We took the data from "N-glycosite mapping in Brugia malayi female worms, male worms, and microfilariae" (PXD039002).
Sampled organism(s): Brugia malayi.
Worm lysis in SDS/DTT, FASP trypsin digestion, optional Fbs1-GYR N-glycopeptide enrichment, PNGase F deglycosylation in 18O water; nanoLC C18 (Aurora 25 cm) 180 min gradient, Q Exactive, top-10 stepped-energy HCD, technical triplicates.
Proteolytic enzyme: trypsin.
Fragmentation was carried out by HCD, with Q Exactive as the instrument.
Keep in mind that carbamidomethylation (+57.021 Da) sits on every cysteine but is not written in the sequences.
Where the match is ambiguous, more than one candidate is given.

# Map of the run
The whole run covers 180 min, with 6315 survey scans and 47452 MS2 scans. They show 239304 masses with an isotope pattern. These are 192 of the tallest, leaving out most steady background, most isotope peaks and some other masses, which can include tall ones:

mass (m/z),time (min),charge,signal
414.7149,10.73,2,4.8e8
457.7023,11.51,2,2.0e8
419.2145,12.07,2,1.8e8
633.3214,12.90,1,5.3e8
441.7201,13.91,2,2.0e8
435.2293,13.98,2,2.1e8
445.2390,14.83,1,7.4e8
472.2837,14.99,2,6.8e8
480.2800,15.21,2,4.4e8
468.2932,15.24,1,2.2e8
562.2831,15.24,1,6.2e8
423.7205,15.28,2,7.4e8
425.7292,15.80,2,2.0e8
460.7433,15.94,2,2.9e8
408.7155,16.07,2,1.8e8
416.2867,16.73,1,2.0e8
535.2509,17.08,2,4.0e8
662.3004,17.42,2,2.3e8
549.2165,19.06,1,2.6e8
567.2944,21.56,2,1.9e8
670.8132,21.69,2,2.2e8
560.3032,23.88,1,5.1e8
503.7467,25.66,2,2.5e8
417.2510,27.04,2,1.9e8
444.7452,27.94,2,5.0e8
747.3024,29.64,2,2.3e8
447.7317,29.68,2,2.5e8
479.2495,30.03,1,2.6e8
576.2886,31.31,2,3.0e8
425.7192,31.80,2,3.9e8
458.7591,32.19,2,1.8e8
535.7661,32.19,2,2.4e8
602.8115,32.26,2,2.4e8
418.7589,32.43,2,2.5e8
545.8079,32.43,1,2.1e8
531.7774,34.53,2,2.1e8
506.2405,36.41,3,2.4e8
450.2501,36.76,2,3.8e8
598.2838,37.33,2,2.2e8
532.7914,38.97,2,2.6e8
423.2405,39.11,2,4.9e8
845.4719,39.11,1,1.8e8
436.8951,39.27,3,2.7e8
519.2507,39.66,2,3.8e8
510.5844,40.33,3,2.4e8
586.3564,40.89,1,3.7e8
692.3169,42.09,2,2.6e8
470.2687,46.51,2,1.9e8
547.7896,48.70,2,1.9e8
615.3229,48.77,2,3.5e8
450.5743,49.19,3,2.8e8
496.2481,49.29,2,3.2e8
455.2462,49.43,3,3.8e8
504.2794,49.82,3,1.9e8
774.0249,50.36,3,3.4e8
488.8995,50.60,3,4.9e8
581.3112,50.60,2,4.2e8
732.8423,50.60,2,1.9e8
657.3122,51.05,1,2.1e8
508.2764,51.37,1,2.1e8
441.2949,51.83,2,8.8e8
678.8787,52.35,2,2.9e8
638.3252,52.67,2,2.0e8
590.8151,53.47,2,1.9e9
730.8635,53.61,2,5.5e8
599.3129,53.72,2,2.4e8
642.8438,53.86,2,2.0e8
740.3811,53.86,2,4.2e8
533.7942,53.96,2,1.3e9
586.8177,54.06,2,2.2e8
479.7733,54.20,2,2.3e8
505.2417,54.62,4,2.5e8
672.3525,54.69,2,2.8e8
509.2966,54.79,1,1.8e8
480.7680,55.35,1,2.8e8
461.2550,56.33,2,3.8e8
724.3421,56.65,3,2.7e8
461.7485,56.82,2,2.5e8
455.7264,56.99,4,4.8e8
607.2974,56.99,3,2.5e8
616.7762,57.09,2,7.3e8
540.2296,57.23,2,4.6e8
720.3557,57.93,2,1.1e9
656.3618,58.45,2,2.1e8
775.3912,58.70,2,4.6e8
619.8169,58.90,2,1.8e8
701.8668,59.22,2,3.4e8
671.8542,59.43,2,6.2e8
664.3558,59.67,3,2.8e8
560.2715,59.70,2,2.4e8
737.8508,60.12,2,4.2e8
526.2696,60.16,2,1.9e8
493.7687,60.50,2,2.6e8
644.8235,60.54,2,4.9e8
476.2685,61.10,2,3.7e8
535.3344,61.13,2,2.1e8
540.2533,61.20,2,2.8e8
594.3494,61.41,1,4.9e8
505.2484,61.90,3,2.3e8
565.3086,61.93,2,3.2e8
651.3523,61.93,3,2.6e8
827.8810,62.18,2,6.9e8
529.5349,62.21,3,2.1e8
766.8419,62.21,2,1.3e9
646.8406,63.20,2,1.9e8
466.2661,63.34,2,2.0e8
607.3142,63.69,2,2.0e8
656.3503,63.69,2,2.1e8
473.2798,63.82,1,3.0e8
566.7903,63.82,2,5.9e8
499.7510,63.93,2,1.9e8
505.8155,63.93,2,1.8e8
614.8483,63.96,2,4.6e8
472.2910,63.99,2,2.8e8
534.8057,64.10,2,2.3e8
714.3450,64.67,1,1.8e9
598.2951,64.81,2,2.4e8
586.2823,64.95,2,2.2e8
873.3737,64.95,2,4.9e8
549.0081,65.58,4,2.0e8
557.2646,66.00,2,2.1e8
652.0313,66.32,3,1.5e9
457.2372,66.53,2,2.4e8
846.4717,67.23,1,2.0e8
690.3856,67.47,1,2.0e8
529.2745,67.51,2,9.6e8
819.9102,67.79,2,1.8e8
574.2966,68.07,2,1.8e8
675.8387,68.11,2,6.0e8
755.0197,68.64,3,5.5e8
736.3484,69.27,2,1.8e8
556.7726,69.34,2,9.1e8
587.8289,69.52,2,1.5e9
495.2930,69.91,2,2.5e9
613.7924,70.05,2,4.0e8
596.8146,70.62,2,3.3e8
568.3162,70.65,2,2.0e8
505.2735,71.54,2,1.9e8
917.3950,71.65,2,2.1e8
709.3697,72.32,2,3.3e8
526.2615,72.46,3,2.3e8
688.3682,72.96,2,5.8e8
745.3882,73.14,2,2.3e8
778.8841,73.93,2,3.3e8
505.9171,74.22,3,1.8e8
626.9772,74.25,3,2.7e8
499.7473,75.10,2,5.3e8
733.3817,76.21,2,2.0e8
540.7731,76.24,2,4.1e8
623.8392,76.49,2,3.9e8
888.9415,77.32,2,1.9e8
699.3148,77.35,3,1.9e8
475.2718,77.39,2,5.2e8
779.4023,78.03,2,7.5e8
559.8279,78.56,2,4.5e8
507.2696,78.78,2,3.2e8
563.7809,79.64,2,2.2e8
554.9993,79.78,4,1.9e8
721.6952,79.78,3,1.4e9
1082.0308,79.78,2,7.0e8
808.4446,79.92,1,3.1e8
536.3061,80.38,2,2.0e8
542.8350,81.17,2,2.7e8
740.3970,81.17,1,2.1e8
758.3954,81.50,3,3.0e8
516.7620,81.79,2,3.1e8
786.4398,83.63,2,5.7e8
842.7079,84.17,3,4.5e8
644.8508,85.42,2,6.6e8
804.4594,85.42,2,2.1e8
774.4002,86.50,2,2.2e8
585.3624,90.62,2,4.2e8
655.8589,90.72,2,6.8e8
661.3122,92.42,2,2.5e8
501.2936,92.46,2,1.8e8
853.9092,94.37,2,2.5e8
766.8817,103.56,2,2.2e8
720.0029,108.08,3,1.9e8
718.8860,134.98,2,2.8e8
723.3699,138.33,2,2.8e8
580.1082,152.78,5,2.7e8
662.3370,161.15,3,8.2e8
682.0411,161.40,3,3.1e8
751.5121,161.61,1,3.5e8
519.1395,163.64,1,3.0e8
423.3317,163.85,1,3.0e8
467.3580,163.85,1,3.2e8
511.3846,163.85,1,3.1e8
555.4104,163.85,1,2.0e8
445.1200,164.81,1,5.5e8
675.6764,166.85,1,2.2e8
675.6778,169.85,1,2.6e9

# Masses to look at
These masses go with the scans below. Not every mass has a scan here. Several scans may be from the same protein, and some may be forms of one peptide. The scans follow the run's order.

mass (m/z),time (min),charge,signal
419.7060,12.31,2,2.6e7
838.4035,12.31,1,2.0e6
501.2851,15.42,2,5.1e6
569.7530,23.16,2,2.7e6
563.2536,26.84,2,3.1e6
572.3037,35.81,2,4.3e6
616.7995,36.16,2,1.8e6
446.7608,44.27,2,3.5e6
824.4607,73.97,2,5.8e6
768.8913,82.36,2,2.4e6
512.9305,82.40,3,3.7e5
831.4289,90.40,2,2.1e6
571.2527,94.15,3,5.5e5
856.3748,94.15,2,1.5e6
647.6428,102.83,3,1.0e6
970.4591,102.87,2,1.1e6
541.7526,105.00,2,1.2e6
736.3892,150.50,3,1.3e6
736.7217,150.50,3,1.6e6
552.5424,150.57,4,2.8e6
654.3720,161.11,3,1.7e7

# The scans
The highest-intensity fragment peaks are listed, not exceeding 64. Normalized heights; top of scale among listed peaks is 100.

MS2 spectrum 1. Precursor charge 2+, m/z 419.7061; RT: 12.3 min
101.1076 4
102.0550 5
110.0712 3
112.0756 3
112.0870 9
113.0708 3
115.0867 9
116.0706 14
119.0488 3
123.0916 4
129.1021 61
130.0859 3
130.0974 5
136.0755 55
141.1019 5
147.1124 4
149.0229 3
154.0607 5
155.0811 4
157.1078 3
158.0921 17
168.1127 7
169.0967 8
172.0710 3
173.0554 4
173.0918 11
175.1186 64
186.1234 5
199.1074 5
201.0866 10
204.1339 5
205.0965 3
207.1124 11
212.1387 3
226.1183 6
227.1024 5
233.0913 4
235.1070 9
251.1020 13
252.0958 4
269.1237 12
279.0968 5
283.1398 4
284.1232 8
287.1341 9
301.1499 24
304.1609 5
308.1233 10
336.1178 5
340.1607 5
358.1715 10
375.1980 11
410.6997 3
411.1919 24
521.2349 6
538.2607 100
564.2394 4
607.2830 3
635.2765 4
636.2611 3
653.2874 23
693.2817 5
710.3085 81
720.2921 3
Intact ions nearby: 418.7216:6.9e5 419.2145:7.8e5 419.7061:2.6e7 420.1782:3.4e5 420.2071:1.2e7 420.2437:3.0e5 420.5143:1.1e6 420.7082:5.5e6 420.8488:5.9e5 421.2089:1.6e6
Peak annotations:
ion	m/z
y1 +K	147.1124
y2 +G	204.1339
y5 +GNY	538.2607
y6 +D	653.2874
b2 +GK	186.1234
b3 +D	301.1499
b4 +G	358.1715
b6 +NY	635.2765
y1-H2O	129.1021
y1-NH3	130.0859
y5-NH3	521.2349
y6-NH3	636.2611
b2-H2O	168.1127
b2-NH3	169.0967
b3-H2O	283.1398
b3-NH3	284.1232
b4-H2O	340.1607
a6	607.2830
precursor-H2O++	410.6997
precursor-NH3++	411.1919
imm. K	101.1076
imm. Y	136.0755
Candidates:
* GKDGNYGK (confidence 95%)

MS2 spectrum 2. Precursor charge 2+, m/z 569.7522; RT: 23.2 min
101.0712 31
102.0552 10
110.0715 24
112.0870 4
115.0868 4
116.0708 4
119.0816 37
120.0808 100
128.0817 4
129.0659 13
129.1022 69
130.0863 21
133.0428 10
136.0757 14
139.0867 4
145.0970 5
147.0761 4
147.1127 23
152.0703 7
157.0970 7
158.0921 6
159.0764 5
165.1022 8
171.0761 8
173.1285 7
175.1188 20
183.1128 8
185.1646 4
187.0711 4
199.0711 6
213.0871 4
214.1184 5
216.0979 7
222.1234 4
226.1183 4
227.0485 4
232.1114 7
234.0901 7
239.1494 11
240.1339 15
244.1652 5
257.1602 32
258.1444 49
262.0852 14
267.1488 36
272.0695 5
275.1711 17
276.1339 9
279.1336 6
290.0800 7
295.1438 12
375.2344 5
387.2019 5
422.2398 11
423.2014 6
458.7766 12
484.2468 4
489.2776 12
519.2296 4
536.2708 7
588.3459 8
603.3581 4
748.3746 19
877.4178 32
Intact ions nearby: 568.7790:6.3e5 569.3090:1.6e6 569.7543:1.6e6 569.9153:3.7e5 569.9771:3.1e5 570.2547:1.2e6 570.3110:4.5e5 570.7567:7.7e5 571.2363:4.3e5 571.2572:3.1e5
Peak annotations:
ion	m/z
y1 +R	175.1188
y3 +TV	375.2344
y4 +N	489.2776
y5 +V	588.3459
y6 +C	748.3746
y7 +E	877.4178
y8++ +C	519.2296
b2 +TC	262.0852
y1-NH3	158.0921
y2-NH3	257.1602
a2	234.0901
imm. E	102.0552
imm. R-NH3	112.0870
imm. C(cam)	133.0428
Candidates:
* TCECVNTVR (confidence 99%)

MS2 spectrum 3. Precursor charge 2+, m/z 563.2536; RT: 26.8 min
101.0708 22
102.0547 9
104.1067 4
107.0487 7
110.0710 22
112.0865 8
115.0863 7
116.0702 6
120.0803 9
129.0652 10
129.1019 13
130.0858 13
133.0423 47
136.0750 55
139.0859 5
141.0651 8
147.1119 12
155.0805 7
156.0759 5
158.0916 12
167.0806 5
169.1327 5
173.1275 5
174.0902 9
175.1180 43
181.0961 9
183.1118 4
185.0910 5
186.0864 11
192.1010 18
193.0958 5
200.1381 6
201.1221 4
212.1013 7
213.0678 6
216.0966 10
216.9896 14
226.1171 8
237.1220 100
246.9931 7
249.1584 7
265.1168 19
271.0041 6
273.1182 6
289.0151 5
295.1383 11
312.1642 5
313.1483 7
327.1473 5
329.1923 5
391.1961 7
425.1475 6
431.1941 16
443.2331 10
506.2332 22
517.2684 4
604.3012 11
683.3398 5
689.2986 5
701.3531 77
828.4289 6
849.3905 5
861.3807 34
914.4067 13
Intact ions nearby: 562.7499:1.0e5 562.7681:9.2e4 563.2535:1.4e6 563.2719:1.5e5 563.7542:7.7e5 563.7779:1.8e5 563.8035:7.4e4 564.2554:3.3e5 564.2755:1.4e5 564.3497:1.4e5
Peak annotations:
ion	m/z
y1 +R	175.1180
y4 +QVD	517.2684
y5 +S	604.3012
y6 +P	701.3531
y7 +C	861.3807
y7++	431.1941
b2 +TY	265.1168
b3 +C	425.1475
y1-NH3	158.0916
y2-NH3	273.1182
y6-H2O	683.3398
a2	237.1220
internal-PS-H2O	167.0806
internal-PS	185.0910
internal-SQ	216.0966
internal-PSQ-H2O	295.1383
internal-PSQ	313.1483
imm. Q	101.0708
imm. R-NH3	112.0865
imm. C(cam)	133.0423
imm. Y	136.0750
Candidates:
* TYCPSQVDR (confidence 99%)

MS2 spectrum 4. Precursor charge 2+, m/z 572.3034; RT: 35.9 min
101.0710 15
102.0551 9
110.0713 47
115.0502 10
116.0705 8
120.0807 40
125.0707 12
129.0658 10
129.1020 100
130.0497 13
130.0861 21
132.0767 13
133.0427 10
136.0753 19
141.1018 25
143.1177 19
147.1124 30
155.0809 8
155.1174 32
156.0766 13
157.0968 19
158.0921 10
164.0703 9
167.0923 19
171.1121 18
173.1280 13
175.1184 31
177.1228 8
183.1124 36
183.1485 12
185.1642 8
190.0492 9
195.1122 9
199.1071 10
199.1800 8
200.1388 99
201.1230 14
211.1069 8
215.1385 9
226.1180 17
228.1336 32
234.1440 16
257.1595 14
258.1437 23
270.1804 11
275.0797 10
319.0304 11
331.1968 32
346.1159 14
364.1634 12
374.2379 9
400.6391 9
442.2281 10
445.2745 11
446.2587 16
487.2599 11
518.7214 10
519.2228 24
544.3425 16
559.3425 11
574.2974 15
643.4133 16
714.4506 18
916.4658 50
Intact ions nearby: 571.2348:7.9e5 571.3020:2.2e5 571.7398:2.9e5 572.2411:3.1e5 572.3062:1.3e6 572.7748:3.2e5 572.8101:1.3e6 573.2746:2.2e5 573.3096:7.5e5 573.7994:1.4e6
Peak annotations:
ion	m/z
y1 +K	147.1124
y2 +S	234.1440
y3 +P	331.1968
y9	916.4658
b2 +NI	228.1336
y1-H2O	129.1020
y1-NH3	130.0861
y4-NH3	442.2281
b2-NH3	211.1069
a2	200.1388
a3	257.1595
imm. Q	101.0710
imm. E	102.0551
Candidates:
* NIGESLAQPSK (confidence 90%)

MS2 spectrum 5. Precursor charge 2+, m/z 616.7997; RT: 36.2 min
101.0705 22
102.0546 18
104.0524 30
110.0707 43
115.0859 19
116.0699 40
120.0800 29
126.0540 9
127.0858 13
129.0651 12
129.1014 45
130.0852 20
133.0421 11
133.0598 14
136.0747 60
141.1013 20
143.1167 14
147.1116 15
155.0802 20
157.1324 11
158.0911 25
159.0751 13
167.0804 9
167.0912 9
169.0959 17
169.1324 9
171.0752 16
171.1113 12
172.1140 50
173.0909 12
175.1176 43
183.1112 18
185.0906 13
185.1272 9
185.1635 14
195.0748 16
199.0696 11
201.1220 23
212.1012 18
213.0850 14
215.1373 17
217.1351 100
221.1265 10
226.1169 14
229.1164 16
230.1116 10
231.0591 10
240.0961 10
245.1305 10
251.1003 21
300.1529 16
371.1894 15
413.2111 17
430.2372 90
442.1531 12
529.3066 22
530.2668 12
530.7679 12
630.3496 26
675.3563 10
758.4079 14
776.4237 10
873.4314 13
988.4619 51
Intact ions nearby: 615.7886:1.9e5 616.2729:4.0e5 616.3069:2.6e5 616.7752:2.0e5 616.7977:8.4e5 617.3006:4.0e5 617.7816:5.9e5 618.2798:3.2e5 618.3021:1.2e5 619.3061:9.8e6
Peak annotations: no ion series assigned
Candidates: no reliable match

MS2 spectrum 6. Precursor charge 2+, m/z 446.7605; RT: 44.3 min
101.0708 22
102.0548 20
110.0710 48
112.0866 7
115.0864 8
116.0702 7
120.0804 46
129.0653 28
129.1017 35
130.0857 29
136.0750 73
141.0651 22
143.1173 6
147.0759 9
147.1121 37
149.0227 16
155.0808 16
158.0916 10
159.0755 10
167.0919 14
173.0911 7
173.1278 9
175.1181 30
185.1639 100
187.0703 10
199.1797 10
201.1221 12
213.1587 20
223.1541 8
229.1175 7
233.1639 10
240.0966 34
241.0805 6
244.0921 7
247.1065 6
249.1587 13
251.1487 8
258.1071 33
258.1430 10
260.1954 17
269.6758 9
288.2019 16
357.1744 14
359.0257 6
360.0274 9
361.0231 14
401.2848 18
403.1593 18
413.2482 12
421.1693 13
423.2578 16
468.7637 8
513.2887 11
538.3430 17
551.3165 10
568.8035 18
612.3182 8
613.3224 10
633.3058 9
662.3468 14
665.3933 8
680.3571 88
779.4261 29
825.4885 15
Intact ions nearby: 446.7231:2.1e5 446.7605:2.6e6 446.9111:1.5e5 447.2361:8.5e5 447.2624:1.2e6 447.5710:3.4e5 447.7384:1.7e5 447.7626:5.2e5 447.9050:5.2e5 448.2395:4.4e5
Peak annotations:
ion	m/z
y1 +K	147.1121
y2 +L	260.1954
y3 +Y	423.2578
y4 +Q	551.3165
y5 +E	680.3571
y6 +V	779.4261
b2 +LV	213.1587
y1-H2O	129.1017
y1-NH3	130.0857
y5-H2O	662.3468
a2	185.1639
internal-VEQ	357.1744
internal-EQY-H2O	403.1593
internal-EQY	421.1693
imm. Q	101.0708
imm. E	102.0548
imm. Y	136.0750
Candidates:
* LVEQYLK (confidence 90%)

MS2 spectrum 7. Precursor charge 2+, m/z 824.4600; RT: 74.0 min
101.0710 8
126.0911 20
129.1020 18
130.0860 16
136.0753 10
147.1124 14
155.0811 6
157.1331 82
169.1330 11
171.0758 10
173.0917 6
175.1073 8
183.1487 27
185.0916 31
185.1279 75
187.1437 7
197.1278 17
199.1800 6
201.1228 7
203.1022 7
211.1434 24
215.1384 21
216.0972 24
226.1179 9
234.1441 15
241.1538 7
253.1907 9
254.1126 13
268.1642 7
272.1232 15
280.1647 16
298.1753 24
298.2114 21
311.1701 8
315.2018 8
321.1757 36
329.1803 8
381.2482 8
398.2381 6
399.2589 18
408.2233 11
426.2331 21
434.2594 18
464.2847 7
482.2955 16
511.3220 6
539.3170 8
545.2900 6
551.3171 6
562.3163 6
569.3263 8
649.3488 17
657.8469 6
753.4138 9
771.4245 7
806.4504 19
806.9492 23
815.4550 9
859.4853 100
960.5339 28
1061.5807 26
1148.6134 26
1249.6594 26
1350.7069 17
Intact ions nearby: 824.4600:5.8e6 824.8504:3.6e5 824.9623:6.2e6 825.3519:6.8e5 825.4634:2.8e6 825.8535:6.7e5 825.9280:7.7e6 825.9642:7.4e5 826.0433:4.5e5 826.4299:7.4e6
Peak annotations:
ion	m/z
y1 +K	147.1124
y2 +S	234.1441
y3 +S	321.1757
y4 +I	434.2594
y5 +Q	562.3163
y6 +S	649.3488
y8 +PL	859.4853
y9 +T	960.5339
y10 +T	1061.5807
y11 +S	1148.6134
y12 +T	1249.6594
y13 +T	1350.7069
b2 +AL	185.1279
b3 +L	298.2114
b4 +T	399.2589
y1-H2O	129.1020
y1-NH3	130.0860
y5-NH3	545.2900
b4-H2O	381.2482
b5-H2O	482.2955
b6-H2O	569.3263
b8-H2O	771.4245
a2	157.1331
precursor-H2O++	815.4550
internal-TT-CO	175.1073
internal-PL-CO	183.1487
internal-TT-H2O	185.0916
internal-LT-CO	187.1437
internal-LT-H2O	197.1278
internal-LS	201.1228
internal-TT	203.1022
internal-PL	211.1434
internal-LT	215.1384
internal-SQ	216.0972
internal-PLS-H2O	280.1647
internal-PLS	298.1753
internal-LSQ-H2O	311.1701
internal-LSQ	329.1803
internal-PLSQ	426.2331
internal-PLSQI	539.3170
imm. Q	101.0710
Candidates:
* ALLTTSTTPLSQISSK (confidence 99%)

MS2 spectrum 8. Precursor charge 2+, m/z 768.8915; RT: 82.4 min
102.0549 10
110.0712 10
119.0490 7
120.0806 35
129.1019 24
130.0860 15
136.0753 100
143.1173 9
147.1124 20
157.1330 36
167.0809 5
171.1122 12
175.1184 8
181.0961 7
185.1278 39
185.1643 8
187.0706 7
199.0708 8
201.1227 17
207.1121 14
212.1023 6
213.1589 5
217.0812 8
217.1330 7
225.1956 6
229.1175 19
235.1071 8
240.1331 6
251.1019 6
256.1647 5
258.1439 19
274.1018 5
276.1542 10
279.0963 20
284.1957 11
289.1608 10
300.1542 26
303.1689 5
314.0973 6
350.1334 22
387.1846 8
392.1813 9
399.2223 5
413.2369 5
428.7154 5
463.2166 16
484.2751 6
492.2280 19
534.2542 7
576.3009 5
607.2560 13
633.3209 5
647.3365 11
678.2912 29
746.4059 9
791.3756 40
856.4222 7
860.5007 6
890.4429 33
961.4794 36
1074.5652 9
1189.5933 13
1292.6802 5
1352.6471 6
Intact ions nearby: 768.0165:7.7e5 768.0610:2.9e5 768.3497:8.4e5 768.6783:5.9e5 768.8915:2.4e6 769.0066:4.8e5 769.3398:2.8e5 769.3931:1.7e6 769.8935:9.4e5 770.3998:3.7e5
Peak annotations:
ion	m/z
y1 +K	147.1124
y2 +E	276.1542
y4 +SE	492.2280
y5 +D	607.2560
y6 +A	678.2912
y7 +I	791.3756
y8 +V	890.4429
y9 +A	961.4794
y10 +L	1074.5652
y11 +D	1189.5933
y12 +Y	1352.6471
b2 +LA	185.1278
b4 +YD	463.2166
b5 +L	576.3009
b6 +A	647.3365
b7 +V	746.4059
y1-H2O	129.1019
y1-NH3	130.0860
y2-H2O	258.1439
y3-H2O	387.1846
a2	157.1330
internal-AV-CO	143.1173
internal-AV	171.1122
internal-VI-CO	185.1643
internal-AD	187.0706
internal-SE-H2O	199.0708
internal-DL-CO	201.1227
internal-AY-CO	207.1121
internal-VI	213.1589
internal-SE	217.0812
internal-DL	229.1175
internal-AY	235.1071
internal-YD-CO	251.1019
internal-ADS	274.1018
internal-YD	279.0963
internal-LAV	284.1957
internal-DLA	300.1542
internal-AYD	350.1334
internal-YDL	392.1813
internal-DLAV	399.2223
imm. E	102.0549
imm. Y	136.0753
Candidates:
* LAYDLAVIADSEEK (confidence 99%)

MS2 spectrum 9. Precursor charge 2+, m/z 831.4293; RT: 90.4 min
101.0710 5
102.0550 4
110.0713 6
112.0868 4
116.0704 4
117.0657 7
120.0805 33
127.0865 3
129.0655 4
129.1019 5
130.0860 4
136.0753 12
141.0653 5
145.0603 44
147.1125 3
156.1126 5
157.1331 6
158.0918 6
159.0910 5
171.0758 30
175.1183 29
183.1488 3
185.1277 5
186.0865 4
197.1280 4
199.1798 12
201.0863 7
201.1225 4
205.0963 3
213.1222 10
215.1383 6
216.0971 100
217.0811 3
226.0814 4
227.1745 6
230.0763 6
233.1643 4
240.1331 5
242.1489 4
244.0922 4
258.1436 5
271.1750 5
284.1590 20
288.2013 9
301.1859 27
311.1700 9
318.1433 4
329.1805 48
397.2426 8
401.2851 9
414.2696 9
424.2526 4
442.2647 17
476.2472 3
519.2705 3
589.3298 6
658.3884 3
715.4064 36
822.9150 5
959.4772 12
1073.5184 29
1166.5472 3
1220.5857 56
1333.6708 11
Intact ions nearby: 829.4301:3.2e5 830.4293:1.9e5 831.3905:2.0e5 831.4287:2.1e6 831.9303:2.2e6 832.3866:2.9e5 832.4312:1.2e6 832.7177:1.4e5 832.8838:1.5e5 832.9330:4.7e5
Peak annotations:
ion	m/z
y1 +R	175.1183
y2 +L	288.2013
y3 +L	401.2851
y6 +GAE	658.3884
y7 +G	715.4064
y9 +ED	959.4772
y10 +N	1073.5184
y11 +F	1220.5857
y12 +I	1333.6708
b2 +SG	145.0603
b3 +A	216.0971
b4 +L	329.1805
b5 +I	442.2647
b6 +F	589.3298
y1-NH3	158.0918
y2-NH3	271.1750
b4-H2O	311.1700
b5-H2O	424.2526
a2	117.0657
a4	301.1859
a5	414.2696
precursor-NH3++	822.9150
internal-GA-CO	101.0710
internal-GA	129.0655
internal-AL-CO	157.1331
internal-AL	185.1277
internal-GGA	186.0865
internal-LI-CO	199.1798
internal-AE	201.0863
internal-NE-H2O	226.0814
internal-LI	227.1745
internal-DGG	230.0763
internal-GAL	242.1489
internal-NE	244.0922
imm. E	102.0550
imm. R-NH3	112.0868
imm. F	120.0805
Candidates:
* SGALIFNEDGGAELLR (confidence 99%)

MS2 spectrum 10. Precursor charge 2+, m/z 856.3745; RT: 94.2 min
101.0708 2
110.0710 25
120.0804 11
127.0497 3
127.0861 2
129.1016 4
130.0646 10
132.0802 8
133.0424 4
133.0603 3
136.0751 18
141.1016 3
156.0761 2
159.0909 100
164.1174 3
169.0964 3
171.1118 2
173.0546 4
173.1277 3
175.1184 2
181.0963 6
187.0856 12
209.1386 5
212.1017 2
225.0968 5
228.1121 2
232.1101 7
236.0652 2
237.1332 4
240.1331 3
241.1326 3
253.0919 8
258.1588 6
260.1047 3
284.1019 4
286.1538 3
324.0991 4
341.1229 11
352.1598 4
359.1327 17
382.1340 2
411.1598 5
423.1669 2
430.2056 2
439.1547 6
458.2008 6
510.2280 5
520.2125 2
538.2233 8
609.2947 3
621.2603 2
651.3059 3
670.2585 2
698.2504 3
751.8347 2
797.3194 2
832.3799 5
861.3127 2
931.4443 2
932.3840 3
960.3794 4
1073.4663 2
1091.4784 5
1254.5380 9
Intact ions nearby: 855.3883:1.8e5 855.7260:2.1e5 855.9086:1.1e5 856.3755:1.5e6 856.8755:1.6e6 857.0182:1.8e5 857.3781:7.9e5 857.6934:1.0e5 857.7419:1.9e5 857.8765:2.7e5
Peak annotations:
ion	m/z
y7	832.3799
y8 +V	931.4443
y9 +C	1091.4784
y10 +Y	1254.5380
b2 +GD	173.0546
b3 +W	359.1327
b4 +V	458.2008
b5 +Y	621.2603
y9-H2O	1073.4663
b3-H2O	341.1229
a4	430.2056
internal-HV-CO	209.1386
internal-DH-CO	225.0968
internal-CV-CO	232.1101
internal-HV	237.1332
internal-DH	253.0919
internal-WV-CO	258.1588
internal-CV	260.1047
internal-WV	286.1538
internal-YC	324.0991
internal-DHV	352.1598
internal-EDH	382.1340
internal-VYC	423.1669
internal-GEDH	439.1547
imm. H	110.0710
imm. C(cam)	133.0424
imm. Y	136.0751
imm. W	159.0909
Candidates:
* GDWVYCVGEDHVLY (confidence 90%)

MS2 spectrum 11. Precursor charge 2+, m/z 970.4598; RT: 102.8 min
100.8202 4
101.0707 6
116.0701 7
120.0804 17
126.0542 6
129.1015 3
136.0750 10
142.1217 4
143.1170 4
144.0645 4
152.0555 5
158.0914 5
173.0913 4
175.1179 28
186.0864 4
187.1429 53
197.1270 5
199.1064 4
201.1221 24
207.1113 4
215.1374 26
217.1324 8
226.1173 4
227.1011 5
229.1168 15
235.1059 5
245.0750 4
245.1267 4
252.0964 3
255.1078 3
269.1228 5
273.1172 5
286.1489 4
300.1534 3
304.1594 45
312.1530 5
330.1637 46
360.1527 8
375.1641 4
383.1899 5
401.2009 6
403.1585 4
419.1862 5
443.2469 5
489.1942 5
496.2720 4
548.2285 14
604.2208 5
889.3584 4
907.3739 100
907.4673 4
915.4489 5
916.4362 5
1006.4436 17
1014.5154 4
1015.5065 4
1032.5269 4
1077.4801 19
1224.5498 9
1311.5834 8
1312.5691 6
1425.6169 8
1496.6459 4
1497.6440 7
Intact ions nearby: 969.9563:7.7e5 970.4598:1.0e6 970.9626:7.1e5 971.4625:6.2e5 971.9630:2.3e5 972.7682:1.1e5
Peak annotations:
ion	m/z
y1 +R	175.1179
y2 +E	304.1594
y3 +D	419.1862
y4 +E	548.2285
y7 +PFD	907.3739
y8 +V	1006.4436
y9 +A	1077.4801
y10 +F	1224.5498
y11 +S	1311.5834
y12 +N	1425.6169
y13 +A	1496.6459
b2 +TL	215.1374
b3 +D	330.1637
b4 +I	443.2469
b10	1032.5269
y1-NH3	158.0914
y2-H2O	286.1489
y7-H2O	889.3584
b2-H2O	197.1270
b3-H2O	312.1530
b5-H2O	496.2720
b9-H2O	915.4489
b9-NH3	916.4362
b10-H2O	1014.5154
b10-NH3	1015.5065
a2	187.1429
internal-AN	186.0864
internal-LD-CO	201.1221
internal-SF-CO	207.1113
internal-PF-CO	217.1324
internal-LD	229.1168
internal-SF	235.1059
internal-DE	245.0750
internal-PF	245.1267
internal-ANS-H2O	255.1078
internal-ANS	273.1172
internal-DIA	300.1534
internal-PFD	360.1527
internal-PFDE	489.1942
internal-PFDED	604.2208
imm. F	120.0804
y13 M+1	1497.6440
Candidates:
* TLDIANSFAVPFDEDER with an M+1 precursor (confidence 99%)

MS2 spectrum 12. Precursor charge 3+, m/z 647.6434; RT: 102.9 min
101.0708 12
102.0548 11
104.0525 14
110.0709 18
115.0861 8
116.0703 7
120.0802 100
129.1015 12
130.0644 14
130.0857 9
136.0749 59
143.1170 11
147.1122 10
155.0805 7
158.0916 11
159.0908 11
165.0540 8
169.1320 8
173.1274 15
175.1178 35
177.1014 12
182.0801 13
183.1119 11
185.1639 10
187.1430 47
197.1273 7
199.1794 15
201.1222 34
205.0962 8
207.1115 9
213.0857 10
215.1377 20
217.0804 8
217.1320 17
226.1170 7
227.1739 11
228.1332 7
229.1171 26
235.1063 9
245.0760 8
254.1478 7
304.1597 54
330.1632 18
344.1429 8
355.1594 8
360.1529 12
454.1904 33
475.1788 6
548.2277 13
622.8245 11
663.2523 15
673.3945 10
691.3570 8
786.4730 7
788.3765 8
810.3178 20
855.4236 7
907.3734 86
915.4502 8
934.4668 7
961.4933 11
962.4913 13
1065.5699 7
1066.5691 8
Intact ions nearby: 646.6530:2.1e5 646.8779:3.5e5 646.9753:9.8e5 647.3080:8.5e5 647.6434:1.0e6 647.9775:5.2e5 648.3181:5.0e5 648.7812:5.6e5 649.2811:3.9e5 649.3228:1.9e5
Peak annotations:
ion	m/z
y1 +R	175.1178
y2 +E	304.1597
y4 +ED	548.2277
y5 +D	663.2523
y6 +F	810.3178
y7 +P	907.3734
y7++	454.1904
b2 +TL	215.1377
b3 +D	330.1632
y1-NH3	158.0916
b2-H2O	197.1273
b9-H2O	915.4502
a2	187.1430
internal-LD-CO	201.1222
internal-SF-CO	207.1115
internal-DE-CO	217.0804
internal-LD	229.1171
internal-SF	235.1063
internal-DE	245.0760
internal-PFD	360.1529
imm. E	102.0548
imm. F	120.0802
Candidates:
* TLDIANSFAVPFDEDER with an M+2 precursor (confidence 99%)

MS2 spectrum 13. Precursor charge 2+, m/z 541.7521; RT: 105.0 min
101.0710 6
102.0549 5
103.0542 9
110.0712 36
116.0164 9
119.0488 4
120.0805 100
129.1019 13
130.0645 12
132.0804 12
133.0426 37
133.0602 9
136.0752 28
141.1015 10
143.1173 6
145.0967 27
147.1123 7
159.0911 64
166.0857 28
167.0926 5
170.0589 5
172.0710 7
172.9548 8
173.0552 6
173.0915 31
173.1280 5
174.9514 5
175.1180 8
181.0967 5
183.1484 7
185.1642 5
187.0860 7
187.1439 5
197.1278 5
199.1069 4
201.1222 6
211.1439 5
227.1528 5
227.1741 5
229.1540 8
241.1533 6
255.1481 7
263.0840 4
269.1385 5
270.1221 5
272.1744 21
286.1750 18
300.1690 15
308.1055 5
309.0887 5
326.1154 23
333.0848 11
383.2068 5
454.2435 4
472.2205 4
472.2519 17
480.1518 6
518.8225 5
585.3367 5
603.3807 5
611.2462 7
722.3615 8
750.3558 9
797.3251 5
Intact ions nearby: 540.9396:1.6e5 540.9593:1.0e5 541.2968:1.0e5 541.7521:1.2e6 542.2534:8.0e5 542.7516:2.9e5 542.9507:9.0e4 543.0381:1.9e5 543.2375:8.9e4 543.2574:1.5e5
Peak annotations:
ion	m/z
y1 +F	166.0857
y2 +C	326.1154
y5 +IGD	611.2462
y6 +W	797.3251
b2 +TA	173.0915
b3 +I	286.1750
b4 +W	472.2519
b5 +I	585.3367
y2-H2O	308.1055
y4-H2O	480.1518
b4-H2O	454.2435
a2	145.0967
internal-GD	173.0552
internal-IW-CO	272.1744
internal-IW	300.1690
internal-GDC	333.0848
internal-WIGD	472.2205
imm. F	120.0805
imm. C(cam)	133.0426
imm. W	159.0911
Candidates:
* TAIWIGDCF (confidence 99%)

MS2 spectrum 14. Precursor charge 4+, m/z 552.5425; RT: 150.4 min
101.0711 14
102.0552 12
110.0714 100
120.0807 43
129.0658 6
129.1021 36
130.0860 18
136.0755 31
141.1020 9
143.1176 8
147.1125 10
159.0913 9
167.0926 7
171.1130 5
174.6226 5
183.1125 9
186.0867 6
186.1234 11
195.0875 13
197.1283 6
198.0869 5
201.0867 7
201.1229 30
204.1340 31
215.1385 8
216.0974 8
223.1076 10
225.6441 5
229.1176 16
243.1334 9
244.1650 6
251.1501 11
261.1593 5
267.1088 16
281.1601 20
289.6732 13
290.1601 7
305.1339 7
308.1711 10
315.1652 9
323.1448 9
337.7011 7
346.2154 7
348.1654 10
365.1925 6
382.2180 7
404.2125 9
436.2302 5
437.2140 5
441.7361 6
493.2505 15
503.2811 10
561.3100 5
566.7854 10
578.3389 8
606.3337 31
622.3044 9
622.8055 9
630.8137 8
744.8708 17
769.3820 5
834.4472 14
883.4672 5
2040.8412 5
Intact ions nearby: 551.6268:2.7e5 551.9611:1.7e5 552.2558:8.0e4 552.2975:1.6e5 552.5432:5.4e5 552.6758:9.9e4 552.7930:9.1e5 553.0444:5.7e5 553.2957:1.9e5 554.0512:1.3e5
Peak annotations:
ion	m/z
y1 +K	147.1125
y2 +G	204.1340
y3++ +E	167.0926
y4 +A	404.2125
y5 +V	503.2811
y7 +HE	769.3820
y8++ +L	441.7361
y10++ +SY	566.7854
y11++ +Q	630.8137
y13++ +DL	744.8708
b2 +GL	171.1130
b3 +H	308.1711
b4 +G	365.1925
b5 +Q	493.2505
b6 +L	606.3337
b8 +LD	834.4472
y1-H2O	129.1021
y1-NH3	130.0860
y2-H2O	186.1234
y3-H2O	315.1652
y11-NH3++	622.3044
b3-H2O	290.1601
a2	143.1176
a6	578.3389
internal-GQ	186.0867
internal-HG	195.0875
internal-QS-H2O	198.0869
internal-AE	201.0867
internal-LD-CO	201.1229
internal-QS	216.0974
internal-LD	229.1176
internal-LH	251.1501
internal-HE	267.1088
internal-HGQ	323.1448
internal-LHGQ	436.2302
internal-HEVA	437.2140
imm. Q	101.0711
imm. E	102.0552
imm. H	110.0714
imm. Y	136.0755
y11-NH3++ M+1	622.8055
Candidates:
* GLHGQLLDLQSYLHEVAEGK (confidence 99%)

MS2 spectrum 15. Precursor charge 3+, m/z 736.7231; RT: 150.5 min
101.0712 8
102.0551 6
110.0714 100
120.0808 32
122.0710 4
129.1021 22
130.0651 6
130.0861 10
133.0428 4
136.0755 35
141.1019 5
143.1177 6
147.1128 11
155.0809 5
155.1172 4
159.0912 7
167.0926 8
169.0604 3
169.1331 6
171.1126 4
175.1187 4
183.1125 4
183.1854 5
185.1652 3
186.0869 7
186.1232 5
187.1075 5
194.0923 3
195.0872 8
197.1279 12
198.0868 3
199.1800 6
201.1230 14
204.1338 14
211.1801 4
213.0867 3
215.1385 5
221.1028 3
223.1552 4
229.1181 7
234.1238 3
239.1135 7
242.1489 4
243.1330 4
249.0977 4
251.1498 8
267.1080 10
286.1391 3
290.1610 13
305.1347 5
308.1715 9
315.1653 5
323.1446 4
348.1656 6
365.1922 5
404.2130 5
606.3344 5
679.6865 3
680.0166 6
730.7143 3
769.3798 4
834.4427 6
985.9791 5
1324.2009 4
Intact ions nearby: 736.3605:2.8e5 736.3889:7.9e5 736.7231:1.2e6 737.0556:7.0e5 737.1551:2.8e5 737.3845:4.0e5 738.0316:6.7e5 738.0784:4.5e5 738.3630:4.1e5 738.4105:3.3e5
Peak annotations:
ion	m/z
y1 +K	147.1128
y2 +G	204.1338
y3++ +E	167.0926
y4 +A	404.2130
y7 +HEV	769.3798
y18+++	679.6865
b2 +GL	171.1126
b3 +H	308.1715
b4 +G	365.1922
b6 +QL	606.3344
b8 +LD	834.4427
y1-H2O	129.1021
y1-NH3	130.0861
y2-H2O	186.1232
y2-NH3	187.1075
y3-H2O	315.1653
b3-H2O	290.1610
a2	143.1177
precursor-NH3+++	730.7143
internal-GQ	186.0869
internal-HG	195.0872
internal-LD-CO	201.1230
internal-LH-CO	223.1552
internal-LD	229.1181
internal-HE-CO	239.1135
internal-QL	242.1489
internal-HE-H2O	249.0977
internal-LH	251.1498
internal-HE	267.1080
internal-HGQ	323.1446
imm. Q	101.0712
imm. E	102.0551
imm. H	110.0714
imm. Y	136.0755
y18+++ M+1	680.0166
Candidates:
* GLHGQLLDLQSYLHEVAEGK with an M+1 precursor (confidence 99%)

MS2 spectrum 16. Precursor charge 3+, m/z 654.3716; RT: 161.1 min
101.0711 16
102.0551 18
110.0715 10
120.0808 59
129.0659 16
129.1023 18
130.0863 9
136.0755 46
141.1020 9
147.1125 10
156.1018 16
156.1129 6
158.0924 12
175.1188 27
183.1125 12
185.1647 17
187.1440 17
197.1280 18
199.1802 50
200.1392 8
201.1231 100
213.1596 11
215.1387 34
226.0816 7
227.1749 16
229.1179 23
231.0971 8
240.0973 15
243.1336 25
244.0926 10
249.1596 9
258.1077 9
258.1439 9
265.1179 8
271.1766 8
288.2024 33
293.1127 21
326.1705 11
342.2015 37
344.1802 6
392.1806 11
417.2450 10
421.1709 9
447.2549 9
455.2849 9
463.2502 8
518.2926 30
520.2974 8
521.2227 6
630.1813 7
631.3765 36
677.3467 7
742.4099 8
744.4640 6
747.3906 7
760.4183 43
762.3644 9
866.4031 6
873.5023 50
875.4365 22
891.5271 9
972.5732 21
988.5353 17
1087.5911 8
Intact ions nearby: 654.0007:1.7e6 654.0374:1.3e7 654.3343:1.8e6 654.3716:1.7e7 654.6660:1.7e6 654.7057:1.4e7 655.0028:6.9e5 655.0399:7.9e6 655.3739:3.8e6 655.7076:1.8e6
Peak annotations:
ion	m/z
y1 +R	175.1188
y2 +L	288.2024
y3 +E	417.2450
y4 +T	518.2926
y5 +L	631.3765
y6 +E	760.4183
y7 +I	873.5023
y8 +V	972.5732
b2 +LI	227.1749
b3 +D	342.2015
b4 +L	455.2849
b6 +YE	747.3906
b8 +QI	988.5353
b9 +V	1087.5911
y1-NH3	158.0924
y2-NH3	271.1766
y6-H2O	742.4099
a2	199.1802
internal-IV-CO	185.1647
internal-LT-CO	187.1440
internal-LT-H2O	197.1280
internal-ID-CO	201.1231
internal-IV	213.1596
internal-LT	215.1387
internal-ID	229.1179
internal-TE	231.0971
internal-EQ-H2O	240.0973
internal-IE	243.1336
internal-EQ	258.1077
internal-YE-CO	265.1179
internal-YE	293.1127
internal-ELT-H2O	326.1705
internal-ELT	344.1802
internal-DLY	392.1806
internal-YEQ	421.1709
internal-DLYE	521.2227
imm. Q	101.0711
imm. E	102.0551
imm. Y	136.0755
Candidates:
* LIDLYEQIVIELTELR with an M+1 precursor (confidence 99%)

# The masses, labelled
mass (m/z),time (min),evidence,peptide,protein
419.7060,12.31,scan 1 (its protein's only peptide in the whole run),GKDGNYGK,Pseudouridine synthase (A0A0J9Y8C8) (rests on one peptide)
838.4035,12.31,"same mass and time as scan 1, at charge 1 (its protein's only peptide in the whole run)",GKDGNYGK,Pseudouridine synthase (A0A0J9Y8C8) (rests on one peptide)
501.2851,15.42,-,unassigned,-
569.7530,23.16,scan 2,TCECVNTVR,WD40 repeat-containing protein SMU1 (A0A8L7T134)
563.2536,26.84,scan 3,TYCPSQVDR,Bma-copb-2
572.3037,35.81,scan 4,NIGESLAQPSK,Bma-copb-2
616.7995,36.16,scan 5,unassigned,-
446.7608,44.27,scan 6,LVEQYLK,WD40 repeat-containing protein SMU1 (A0A8L7T134)
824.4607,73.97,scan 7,ALLTTSTTPLSQISSK,Bma-copb-2
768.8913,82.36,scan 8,LAYDLAVIADSEEK,Bma-copb-2
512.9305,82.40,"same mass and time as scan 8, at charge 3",LAYDLAVIADSEEK,Bma-copb-2
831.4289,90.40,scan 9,SGALIFNEDGGAELLR,Bma-copb-2
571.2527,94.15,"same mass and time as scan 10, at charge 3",GDWVYCVGEDHVLY,WD40 repeat-containing protein SMU1 (A0A8L7T134)
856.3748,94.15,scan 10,GDWVYCVGEDHVLY,WD40 repeat-containing protein SMU1 (A0A8L7T134)
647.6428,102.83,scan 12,TLDIANSFAVPFDEDER with an M+2 precursor,bma-rpn-8
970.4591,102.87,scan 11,TLDIANSFAVPFDEDER with an M+1 precursor,bma-rpn-8
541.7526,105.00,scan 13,TAIWIGDCF,Bma-copb-2
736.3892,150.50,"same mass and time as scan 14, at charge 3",GLHGQLLDLQSYLHEVAEGK,bma-rpn-8
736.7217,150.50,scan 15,GLHGQLLDLQSYLHEVAEGK with an M+1 precursor,bma-rpn-8
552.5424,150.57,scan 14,GLHGQLLDLQSYLHEVAEGK,bma-rpn-8
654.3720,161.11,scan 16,LIDLYEQIVIELTELR with an M+1 precursor,WD40 repeat-containing protein SMU1 (A0A8L7T134)

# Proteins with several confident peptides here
- Scans 2, 6, 10 and 16: 4 peptides of WD40 repeat-containing protein SMU1 (Bm1_55670, A0A8L7T134). These scans cover residues 14-20, 74-89, 381-389 and 450-463 of its 509 residues.
- Scans 3, 4, 7, 8, 9 and 13: 6 peptides of Beta'-coat protein (Bma-copb-2, A0A0H5SR49). These scans cover residues 525-533, 655-668, 759-767, 786-796, 846-861 and 897-912 of its 1058 residues.
- Scans 11, 12, 14 and 15: 2 peptides of 26S proteasome non-ATPase regulatory subunit 7 (bma-rpn-8, A0A0K0IZC4). These scans cover residues 77-93 and 230-249 of its 359 residues.